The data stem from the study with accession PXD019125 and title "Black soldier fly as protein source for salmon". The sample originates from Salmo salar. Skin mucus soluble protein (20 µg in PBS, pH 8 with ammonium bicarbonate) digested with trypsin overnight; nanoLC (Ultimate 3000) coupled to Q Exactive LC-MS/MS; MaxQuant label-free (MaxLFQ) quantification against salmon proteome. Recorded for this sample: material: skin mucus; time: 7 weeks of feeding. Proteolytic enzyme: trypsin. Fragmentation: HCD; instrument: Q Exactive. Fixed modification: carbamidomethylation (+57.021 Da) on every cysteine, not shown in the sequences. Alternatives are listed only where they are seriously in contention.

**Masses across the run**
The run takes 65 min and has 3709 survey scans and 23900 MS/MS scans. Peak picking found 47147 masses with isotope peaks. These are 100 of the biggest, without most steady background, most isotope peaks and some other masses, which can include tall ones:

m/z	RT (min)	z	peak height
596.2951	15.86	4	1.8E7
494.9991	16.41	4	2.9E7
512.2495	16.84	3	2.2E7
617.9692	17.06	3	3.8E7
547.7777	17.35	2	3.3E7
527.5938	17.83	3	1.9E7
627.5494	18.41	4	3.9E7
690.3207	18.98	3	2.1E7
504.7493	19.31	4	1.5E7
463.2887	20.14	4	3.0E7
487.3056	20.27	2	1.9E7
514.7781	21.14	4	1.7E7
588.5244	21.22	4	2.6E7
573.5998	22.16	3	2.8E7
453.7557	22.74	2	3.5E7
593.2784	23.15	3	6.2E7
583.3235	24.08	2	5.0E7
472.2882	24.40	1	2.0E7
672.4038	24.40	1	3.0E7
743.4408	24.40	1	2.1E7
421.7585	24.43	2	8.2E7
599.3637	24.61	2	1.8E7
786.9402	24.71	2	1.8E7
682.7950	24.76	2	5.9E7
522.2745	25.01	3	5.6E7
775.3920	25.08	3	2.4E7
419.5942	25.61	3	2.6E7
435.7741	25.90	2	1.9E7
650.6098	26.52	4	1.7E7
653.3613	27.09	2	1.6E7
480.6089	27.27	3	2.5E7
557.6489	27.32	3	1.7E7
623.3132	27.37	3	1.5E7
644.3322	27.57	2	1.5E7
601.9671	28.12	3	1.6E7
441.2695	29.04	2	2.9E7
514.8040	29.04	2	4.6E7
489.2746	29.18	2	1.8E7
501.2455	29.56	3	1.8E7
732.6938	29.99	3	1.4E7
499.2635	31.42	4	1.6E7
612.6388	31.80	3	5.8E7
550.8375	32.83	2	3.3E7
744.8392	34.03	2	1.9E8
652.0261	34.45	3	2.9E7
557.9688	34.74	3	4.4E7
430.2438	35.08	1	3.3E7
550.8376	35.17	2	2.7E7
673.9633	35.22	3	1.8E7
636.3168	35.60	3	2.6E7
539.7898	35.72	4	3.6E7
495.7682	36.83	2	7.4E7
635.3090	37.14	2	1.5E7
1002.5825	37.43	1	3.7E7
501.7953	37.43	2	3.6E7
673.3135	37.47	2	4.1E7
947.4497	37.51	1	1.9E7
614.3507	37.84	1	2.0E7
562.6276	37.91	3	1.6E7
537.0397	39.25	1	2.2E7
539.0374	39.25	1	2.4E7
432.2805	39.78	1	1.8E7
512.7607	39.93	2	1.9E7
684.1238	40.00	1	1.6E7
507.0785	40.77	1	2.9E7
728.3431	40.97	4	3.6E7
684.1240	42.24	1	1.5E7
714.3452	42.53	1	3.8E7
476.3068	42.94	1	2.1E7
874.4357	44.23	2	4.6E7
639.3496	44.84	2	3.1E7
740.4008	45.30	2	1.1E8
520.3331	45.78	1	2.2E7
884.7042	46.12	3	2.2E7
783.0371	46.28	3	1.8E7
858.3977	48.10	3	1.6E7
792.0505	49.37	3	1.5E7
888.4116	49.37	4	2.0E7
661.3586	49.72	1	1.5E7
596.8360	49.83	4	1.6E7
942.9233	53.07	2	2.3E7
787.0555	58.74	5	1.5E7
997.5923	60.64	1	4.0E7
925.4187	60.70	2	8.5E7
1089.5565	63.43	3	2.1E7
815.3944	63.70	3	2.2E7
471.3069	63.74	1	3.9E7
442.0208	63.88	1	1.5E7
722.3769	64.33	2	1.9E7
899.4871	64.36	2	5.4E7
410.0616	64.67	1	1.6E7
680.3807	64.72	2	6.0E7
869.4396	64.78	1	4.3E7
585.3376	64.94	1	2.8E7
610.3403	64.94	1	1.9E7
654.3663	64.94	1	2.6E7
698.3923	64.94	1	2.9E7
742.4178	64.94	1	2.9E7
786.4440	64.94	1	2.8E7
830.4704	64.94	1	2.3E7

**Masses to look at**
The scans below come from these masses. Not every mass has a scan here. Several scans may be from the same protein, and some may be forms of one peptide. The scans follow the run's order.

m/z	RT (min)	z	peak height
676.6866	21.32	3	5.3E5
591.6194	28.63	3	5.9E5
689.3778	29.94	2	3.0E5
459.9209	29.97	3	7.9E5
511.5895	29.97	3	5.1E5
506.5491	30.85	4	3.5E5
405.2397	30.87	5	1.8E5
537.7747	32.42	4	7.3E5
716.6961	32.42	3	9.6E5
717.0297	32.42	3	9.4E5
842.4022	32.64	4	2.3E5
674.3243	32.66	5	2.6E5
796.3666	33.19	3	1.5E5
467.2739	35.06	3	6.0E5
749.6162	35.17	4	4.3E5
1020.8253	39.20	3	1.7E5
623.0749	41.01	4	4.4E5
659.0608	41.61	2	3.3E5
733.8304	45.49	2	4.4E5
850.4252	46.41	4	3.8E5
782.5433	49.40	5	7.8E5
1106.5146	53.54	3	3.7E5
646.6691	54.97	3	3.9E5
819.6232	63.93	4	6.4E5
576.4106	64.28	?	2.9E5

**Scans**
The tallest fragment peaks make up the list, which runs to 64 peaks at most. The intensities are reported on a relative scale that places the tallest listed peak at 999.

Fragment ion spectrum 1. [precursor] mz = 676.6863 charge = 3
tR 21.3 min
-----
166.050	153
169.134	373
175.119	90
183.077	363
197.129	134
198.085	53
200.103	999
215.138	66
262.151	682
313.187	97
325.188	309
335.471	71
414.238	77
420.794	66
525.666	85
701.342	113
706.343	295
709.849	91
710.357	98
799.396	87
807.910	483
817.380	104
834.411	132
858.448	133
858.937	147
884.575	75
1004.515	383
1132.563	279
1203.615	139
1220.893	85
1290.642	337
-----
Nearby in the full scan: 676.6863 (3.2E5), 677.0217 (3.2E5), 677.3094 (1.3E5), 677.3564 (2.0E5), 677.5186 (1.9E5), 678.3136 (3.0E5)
Assignment: AQLTPVQSAQGLQSNKDSR [99%]
Marked peaks:
y1 175.119
y2 262.151
y6 706.343
y7 834.411
y9 1004.515
y10 1132.563
y11 1203.615
y12 1290.642
y13^2 709.849
y15^2 807.910
y16^2 858.448
b2 200.103
b3 313.187
b4 414.238
y7-17 817.380
y13-17^2 701.342
y15-17^2 799.396
b2-17 183.077
PV-28 internal 169.134
PV internal 197.129
LT internal 215.138
PVQ internal 325.188

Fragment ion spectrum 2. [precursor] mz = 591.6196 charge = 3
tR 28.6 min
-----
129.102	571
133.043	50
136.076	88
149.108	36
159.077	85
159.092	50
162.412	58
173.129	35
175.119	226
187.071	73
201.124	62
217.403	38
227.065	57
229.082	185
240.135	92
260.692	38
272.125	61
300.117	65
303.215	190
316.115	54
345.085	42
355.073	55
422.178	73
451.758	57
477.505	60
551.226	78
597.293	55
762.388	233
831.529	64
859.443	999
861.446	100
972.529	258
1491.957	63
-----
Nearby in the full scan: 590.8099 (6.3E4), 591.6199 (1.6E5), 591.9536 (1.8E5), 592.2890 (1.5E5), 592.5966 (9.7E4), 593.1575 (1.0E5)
Assignment: [+42.0106]-ADAEDEKLPSGWEKR [99%]
Marked peaks:
y1 175.119
y2 303.215
y6 762.388
y7 859.443
y8 972.529
b2 229.082
b3 300.117
a3 272.125
DA-28 internal 159.077
DA internal 187.071
DAE internal 316.115
imm(W) 159.092

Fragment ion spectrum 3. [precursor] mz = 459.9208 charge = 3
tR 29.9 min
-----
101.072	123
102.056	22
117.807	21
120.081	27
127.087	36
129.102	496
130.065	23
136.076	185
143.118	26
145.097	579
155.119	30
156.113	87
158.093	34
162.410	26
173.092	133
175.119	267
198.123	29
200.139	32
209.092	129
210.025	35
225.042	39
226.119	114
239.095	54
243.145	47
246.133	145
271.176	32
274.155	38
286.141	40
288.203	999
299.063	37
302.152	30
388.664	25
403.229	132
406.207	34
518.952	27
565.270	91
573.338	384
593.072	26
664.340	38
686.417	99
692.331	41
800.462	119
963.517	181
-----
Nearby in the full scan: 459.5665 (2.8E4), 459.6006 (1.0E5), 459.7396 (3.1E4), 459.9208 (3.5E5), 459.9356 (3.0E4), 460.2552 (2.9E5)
Assignment: TANKYNLGLDLR [99%]
Marked peaks:
y1 175.119
y2 288.203
y3 403.229
y5 573.338
y6 686.417
y7 800.462
y8 963.517
b2 173.092
b6 692.331
y1-17 158.093
y2-17 271.176
a2 145.097
a6 664.340
NK internal 243.145
GLD internal 286.141
NKY internal 406.207
imm(Y) 136.076

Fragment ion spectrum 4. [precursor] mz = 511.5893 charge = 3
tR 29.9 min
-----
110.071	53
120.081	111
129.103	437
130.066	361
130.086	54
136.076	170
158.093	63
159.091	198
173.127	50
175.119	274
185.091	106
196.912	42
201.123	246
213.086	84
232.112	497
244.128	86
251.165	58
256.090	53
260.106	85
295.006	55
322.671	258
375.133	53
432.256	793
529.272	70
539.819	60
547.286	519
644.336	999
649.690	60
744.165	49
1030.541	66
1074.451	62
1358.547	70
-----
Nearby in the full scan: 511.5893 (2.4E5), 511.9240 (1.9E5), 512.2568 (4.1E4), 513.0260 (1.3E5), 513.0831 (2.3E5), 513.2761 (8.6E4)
Assignment: CVDKSWIPDGTVR [99%]
Marked peaks:
y1 175.119
y4 432.256
y5 547.286
y6 644.336
y6^2 322.671
y9 1030.541
b2 260.106
b3 375.133
y1-17 158.093
y5-18 529.272
a2 232.112
TV-28 internal 173.127
PD-28 internal 185.091
TV internal 201.123
PD internal 213.086
DK internal 244.128
imm(W) 159.091

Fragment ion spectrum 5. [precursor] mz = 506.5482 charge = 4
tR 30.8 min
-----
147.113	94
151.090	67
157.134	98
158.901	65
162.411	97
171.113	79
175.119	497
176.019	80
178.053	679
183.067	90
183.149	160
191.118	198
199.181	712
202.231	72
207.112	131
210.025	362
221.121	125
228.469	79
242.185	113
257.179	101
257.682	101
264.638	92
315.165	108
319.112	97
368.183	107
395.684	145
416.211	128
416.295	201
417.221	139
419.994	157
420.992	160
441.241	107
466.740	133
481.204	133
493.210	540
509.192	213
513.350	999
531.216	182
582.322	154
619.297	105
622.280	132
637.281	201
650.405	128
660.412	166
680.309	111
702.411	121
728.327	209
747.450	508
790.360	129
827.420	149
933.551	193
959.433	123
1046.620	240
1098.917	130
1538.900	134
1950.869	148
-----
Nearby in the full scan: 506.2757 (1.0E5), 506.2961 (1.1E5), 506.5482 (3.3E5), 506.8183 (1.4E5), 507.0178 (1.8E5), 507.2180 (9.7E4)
Assignment: IIKPCNHILSVSFPIKR as its M+1 isotope [90%]
Marked peaks:
y1 175.119
y3 416.295
y4 513.350
y4^2 257.179
y5 660.412
y6 747.450
y8 933.551
a2 199.181
PCNH internal 509.192
PCNHI internal 622.280
y4^2+i 257.682

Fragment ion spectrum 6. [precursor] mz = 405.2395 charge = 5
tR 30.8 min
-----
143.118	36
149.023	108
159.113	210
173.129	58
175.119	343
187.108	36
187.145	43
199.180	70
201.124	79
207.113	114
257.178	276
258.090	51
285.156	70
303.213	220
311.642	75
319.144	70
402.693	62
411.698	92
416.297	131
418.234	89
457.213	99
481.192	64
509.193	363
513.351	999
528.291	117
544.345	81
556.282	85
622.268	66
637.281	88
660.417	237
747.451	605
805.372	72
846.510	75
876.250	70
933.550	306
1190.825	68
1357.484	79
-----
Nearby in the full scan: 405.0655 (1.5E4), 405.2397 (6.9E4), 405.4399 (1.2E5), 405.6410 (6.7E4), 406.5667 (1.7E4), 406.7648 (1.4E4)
Assignment: IIKPCNHILSVSFPIKR [99%]
Marked peaks:
y1 175.119
y2 303.213
y3 416.297
y4 513.351
y4^2 257.178
y5 660.417
y6 747.451
y7 846.510
y8 933.550
a2 199.180
SV-28 internal 159.113
LS-28 internal 173.129
SV internal 187.108
LS internal 201.124
PC internal 258.090
PCNH internal 509.193

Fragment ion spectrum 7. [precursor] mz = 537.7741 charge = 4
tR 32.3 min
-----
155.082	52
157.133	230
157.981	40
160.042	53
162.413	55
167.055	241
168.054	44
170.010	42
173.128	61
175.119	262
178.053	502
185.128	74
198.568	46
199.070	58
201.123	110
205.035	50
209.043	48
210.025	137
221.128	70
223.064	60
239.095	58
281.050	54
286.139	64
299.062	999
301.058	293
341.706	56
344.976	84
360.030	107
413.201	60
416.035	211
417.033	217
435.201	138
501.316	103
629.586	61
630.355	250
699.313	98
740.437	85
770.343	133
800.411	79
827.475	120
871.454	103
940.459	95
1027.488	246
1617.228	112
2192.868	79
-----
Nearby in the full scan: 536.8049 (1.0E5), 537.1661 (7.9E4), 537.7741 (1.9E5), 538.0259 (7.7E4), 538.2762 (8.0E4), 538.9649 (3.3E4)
Assignment: IAGASEKDIVHSGLAYTMER [90%]
Marked peaks:
y1 175.119
y3 435.201
y5 699.313
y6 770.343
y8 940.459
y9 1027.488
b2 185.128
a2 157.133

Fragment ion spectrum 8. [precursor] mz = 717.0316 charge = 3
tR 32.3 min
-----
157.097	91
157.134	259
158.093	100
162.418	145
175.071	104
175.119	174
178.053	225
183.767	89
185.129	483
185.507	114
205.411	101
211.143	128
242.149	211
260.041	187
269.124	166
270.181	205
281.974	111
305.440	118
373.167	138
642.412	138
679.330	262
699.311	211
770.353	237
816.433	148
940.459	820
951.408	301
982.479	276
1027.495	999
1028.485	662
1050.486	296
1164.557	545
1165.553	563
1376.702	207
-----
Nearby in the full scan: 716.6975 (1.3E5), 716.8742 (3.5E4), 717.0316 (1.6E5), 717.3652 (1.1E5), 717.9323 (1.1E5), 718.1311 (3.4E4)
Assignment: IAGASEKDIVHSGLAYTMER as its M+1 isotope [90%]
Marked peaks:
y1 175.119
y5 699.311
y6 770.353
y8 940.459
y9 1027.495
y10 1164.557
y12 1376.702
y18^2 982.479
b2 185.129
b3 242.149
y1-17 158.093
a2 157.134
y10+i 1165.553

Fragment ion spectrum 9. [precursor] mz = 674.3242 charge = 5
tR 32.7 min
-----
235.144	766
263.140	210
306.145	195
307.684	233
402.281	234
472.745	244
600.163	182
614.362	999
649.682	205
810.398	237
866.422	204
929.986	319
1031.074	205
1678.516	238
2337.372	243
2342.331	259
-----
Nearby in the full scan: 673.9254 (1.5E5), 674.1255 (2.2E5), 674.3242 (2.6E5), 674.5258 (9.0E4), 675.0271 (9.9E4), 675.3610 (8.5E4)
Assignment: VYYFNHITNASQWERPVGSGDGSGEPDKVR as its M+2 isotope [50%]
Marked peaks:
y3 402.281
y5 614.362
y5^2 307.684
y9^2 472.745
y23^3 810.398
b2 263.140
a2 235.144

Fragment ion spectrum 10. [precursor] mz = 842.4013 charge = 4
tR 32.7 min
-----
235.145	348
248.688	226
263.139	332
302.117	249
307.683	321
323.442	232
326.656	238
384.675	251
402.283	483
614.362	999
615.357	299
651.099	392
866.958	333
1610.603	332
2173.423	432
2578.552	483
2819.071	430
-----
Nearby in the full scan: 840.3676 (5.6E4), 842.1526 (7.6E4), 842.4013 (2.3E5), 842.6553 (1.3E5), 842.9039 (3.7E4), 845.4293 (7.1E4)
Assignment: VYYFNHITNASQWERPVGSGDGSGEPDKVR as its M+1 isotope [20%]; or VYYFN[+0.9840]HITNASQWERPVGSGDGSGEPDKVR [15%]; or VYYFNHITN[+0.9840]ASQWERPVGSGDGSGEPDKVR [15%]
Either deamidation, or the instrument picked a heavier isotope.
Marked peaks, taking the likeliest candidate:
y3 402.283
y5 614.362
y5^2 307.683
b2 263.139
a2 235.145

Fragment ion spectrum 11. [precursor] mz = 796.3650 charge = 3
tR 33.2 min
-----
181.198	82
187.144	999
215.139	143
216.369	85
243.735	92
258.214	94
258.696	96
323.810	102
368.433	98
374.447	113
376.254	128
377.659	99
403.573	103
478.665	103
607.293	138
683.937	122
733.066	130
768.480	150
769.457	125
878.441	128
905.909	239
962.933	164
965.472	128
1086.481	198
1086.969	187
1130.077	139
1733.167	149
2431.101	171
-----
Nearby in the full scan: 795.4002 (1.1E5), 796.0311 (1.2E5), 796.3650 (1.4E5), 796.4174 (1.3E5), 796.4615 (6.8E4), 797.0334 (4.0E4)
Assignment: TLSCLGDEDRCISATVNTGGMK as its M+2 isotope [60%]
Marked peaks:
y6 607.293
y9 878.441
y10 965.472
y17^2 905.909
b2 215.139
a2 187.144

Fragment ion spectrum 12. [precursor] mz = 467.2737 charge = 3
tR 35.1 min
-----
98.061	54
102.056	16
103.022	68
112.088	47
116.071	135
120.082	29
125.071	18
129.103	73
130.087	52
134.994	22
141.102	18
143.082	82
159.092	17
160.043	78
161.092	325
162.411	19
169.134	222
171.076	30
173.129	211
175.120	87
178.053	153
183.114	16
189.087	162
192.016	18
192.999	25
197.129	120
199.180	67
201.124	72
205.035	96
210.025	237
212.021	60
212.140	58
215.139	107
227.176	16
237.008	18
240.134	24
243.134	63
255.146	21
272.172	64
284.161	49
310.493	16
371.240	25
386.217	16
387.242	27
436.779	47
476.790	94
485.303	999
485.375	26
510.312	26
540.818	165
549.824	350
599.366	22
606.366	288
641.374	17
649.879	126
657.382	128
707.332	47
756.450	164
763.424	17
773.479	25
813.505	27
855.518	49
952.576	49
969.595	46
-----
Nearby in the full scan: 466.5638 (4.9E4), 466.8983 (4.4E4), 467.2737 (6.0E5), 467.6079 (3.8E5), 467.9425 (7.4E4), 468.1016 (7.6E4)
Assignment: TSIEPVVFRVPR [99%]
Marked peaks:
y1 175.120
y2 272.172
y3 371.240
y6 773.479
y6^2 387.242
y7^2 436.779
y8 969.595
y8^2 485.303
y9^2 549.824
y10^2 606.366
y11^2 649.879
b2 189.087
y2-17 255.146
y4-17 510.312
y5-17 657.382
y6-17 756.450
y7-17 855.518
y8-17 952.576
y8-17^2 476.790
y9-18^2 540.818
y11-17^2 641.374
b2-18 171.076
b3-18 284.161
a2 161.092
PV-28 internal 169.134
SI-28 internal 173.129
SI-18 internal 183.114
PV internal 197.129
SI internal 201.124
IE-28 internal 215.139
IE internal 243.134
PVVFR internal 599.366
imm(E) 102.056
imm(R-17) 112.088
imm(F) 120.082

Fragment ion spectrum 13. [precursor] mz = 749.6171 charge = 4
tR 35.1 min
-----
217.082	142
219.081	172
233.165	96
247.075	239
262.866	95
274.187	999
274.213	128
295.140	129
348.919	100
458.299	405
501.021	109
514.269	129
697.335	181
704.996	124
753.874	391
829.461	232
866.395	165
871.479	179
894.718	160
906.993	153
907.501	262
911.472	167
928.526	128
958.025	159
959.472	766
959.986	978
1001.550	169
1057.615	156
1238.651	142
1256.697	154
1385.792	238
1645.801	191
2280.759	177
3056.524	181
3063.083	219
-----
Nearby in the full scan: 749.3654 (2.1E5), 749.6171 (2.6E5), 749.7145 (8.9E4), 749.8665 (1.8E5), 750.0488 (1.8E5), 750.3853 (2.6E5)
Assignment: SESGSSVCVLAPGGTVLAYCPDGGRKDVR as its M+1 isotope [60%]
Marked peaks:
y2 274.187
y12^2 697.335
y13^2 753.874
y18^2 959.472
b2 217.082

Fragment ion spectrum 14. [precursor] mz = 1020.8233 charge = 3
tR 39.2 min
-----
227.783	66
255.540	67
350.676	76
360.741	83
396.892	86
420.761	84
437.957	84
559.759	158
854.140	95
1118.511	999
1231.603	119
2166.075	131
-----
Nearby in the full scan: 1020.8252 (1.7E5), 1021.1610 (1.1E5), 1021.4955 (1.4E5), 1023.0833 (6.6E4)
Assignment: SSPASVDYSKFGTAASSAIIPEGSNSSSTPR as its M+2 isotope [60%]
Marked peaks:
y11 1118.511
y11^2 559.759
y12 1231.603

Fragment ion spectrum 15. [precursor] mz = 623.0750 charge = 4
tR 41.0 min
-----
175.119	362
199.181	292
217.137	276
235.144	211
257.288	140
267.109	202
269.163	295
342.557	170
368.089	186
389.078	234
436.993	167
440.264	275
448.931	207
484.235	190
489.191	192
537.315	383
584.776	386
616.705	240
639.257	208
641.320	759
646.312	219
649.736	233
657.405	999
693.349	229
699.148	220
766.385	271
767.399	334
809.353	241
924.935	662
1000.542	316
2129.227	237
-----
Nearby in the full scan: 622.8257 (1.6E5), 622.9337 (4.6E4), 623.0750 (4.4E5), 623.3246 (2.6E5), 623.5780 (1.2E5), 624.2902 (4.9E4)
Assignment: ILWVKDSDHILTTGFDQMRGR as its M+1 isotope [90%]
Marked peaks:
y1 175.119
y10^2 584.776
y11^2 641.320
y13^2 766.385
y16^2 924.935
a2 199.181

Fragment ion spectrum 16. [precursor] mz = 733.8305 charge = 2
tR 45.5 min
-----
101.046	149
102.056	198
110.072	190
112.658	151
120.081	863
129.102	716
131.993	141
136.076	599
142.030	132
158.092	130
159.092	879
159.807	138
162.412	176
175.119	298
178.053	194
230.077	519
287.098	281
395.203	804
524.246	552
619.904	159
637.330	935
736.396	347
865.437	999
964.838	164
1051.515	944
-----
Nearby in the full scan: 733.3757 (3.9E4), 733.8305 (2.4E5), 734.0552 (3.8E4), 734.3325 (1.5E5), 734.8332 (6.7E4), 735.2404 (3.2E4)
Assignment: DNGEWEVIEGYR [99%]
Marked peaks:
y1 175.119
y3 395.203
y4 524.246
y5 637.330
y6 736.396
y7 865.437
y8 1051.515
b2 230.077
b3 287.098
y1-17 158.092
imm(E) 102.056
imm(Y) 136.076
imm(W) 159.092

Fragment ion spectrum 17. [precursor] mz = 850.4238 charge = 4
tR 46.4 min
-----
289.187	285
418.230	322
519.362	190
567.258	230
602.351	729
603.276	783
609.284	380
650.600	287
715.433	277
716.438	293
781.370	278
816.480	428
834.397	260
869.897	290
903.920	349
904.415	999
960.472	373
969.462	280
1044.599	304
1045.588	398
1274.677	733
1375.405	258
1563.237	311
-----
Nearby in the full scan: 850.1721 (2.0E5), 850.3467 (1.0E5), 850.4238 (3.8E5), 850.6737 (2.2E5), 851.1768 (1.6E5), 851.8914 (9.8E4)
Assignment: SHGEGVTLGNHSPHGQAASLWTEDLTLALEAAK as its M+1 isotope [85%]; or SHGEGVTLGN[+0.9840]HSPHGQAASLWTEDLTLALEAAK [5%]
Either deamidation, or the instrument picked a heavier isotope.
Marked peaks, taking the likeliest candidate:
y3 289.187
y4 418.230
y6 602.351
y7 715.433
y8 816.480
y10 1044.599
y12 1274.677
b6 567.258
b8 781.370
b20^2 969.462
b19-18^2 903.920
b19-17^2 904.415
b20-18^2 960.472
y7+i 716.438

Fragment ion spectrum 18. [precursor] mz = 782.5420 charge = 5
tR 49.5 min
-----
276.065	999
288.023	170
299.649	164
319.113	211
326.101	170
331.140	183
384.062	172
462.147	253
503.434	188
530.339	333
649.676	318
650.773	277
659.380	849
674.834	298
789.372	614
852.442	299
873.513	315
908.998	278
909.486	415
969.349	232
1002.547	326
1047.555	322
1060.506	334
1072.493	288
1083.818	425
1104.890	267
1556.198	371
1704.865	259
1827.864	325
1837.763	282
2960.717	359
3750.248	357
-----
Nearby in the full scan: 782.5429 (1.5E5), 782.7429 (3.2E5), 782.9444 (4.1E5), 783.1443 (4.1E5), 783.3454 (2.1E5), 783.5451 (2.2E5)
Assignment: no peptide assigned

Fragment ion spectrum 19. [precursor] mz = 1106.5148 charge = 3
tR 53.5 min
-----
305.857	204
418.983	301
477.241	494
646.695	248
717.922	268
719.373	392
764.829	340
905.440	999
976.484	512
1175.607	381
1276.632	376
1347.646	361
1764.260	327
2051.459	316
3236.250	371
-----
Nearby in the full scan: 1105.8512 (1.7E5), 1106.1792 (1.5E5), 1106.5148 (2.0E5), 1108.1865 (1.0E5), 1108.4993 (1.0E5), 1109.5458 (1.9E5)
Assignment: TIHDIFQSMEYGPSSSSTATAQAWLESQSR as its M+2 isotope [60%]
Marked peaks:
y4 477.241
y6 719.373
y7 905.440
y8 976.484
y11 1276.632
y12 1347.646

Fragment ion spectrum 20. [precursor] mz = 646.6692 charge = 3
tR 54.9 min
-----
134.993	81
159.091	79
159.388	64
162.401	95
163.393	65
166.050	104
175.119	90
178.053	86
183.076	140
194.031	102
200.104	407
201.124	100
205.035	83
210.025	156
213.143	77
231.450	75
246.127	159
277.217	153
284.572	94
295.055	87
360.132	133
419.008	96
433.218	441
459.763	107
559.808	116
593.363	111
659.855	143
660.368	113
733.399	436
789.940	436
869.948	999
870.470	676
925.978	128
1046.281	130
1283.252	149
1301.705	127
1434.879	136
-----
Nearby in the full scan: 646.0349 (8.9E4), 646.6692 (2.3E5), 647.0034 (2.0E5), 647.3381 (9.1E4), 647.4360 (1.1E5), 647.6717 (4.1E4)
Assignment: AQCLFSLAETLELMRR [90%]
Marked peaks:
y1 175.119
y7^2 459.763
y9^2 559.808
y11^2 659.855
y12^2 733.399
y13^2 789.940
y14^2 869.948
b2 200.104
b3 360.132
y11-17 1301.705
b2-17 183.076
SL internal 201.124

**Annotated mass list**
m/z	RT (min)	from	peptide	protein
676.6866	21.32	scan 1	AQLTPVQSAQGLQSNKDSR	coro7
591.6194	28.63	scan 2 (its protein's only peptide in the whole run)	[+42.0106]-ADAEDEKLPSGWEKR	Peptidyl-prolyl cis-trans isomerase (A0A1S3L554) (rests on one peptide)
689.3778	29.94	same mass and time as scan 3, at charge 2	TANKYNLGLDLR	DHE3
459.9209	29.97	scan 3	TANKYNLGLDLR	DHE3
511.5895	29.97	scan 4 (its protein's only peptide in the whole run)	CVDKSWIPDGTVR	small monomeric GTPase (A0ABM3E1A5) (rests on one peptide)
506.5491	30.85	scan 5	IIKPCNHILSVSFPIKR as its M+1 isotope	DHE3
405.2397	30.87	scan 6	IIKPCNHILSVSFPIKR	DHE3
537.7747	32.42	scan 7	IAGASEKDIVHSGLAYTMER	DHE3
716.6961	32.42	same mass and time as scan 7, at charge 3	IAGASEKDIVHSGLAYTMER	DHE3
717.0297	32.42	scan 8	IAGASEKDIVHSGLAYTMER as its M+1 isotope	DHE3
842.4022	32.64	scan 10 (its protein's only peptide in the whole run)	VYYFNHITNASQWERPVGSGDGSGEPDKVR as its M+1 isotope (only a guess)	Peptidyl-prolyl cis-trans isomerase (A0A1S3L554), if the peptide is right (rests on one peptide)
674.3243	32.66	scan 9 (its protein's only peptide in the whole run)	VYYFNHITNASQWERPVGSGDGSGEPDKVR as its M+2 isotope (uncertain)	Peptidyl-prolyl cis-trans isomerase (A0A1S3L554), if the peptide is right (rests on one peptide)
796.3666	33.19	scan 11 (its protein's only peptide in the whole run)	TLSCLGDEDRCISATVNTGGMK as its M+2 isotope (uncertain)	Urokinase plasminogen activator surface receptor (A0A1S3NA65), if the peptide is right (rests on one peptide)
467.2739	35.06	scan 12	TSIEPVVFRVPR	coro7
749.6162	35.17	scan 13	SESGSSVCVLAPGGTVLAYCPDGGRKDVR as its M+1 isotope (uncertain)	aldh16a1, if the peptide is right
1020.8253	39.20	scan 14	SSPASVDYSKFGTAASSAIIPEGSNSSSTPR as its M+2 isotope (uncertain)	aldh16a1, if the peptide is right
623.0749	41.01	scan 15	ILWVKDSDHILTTGFDQMRGR as its M+1 isotope	coro7
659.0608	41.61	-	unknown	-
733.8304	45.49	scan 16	DNGEWEVIEGYR	DHE3
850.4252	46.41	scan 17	SHGEGVTLGNHSPHGQAASLWTEDLTLALEAAK as its M+1 isotope	aldh16a1
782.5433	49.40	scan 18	unknown	-
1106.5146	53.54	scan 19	TIHDIFQSMEYGPSSSSTATAQAWLESQSR as its M+2 isotope (uncertain)	aldh16a1, if the peptide is right
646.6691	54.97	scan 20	AQCLFSLAETLELMRR	aldh16a1
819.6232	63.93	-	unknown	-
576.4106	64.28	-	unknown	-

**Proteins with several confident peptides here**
- Scans 1, 12 and 15: 3 peptides of Coronin (coro7, A0ABM3EXN9). These scans cover residues 202-241 and 810-821 of its 931 residues.
- Scans 3, 5, 6, 7, 8 and 16: 4 peptides of Glutamate dehydrogenase 1, mitochondrial (DHE3, B5X1B8). These scans cover residues 94-122, 483-502 and 510-521 of its 544 residues.
- Scans 17 and 20: 2 peptides of Aldehyde dehydrogenase family 16 member A1 (aldh16a1, A0A1S3R7N3). These scans cover residues 397-429 and 575-590 of its 792 residues. Scans 13, 14 and 19 may belong here too.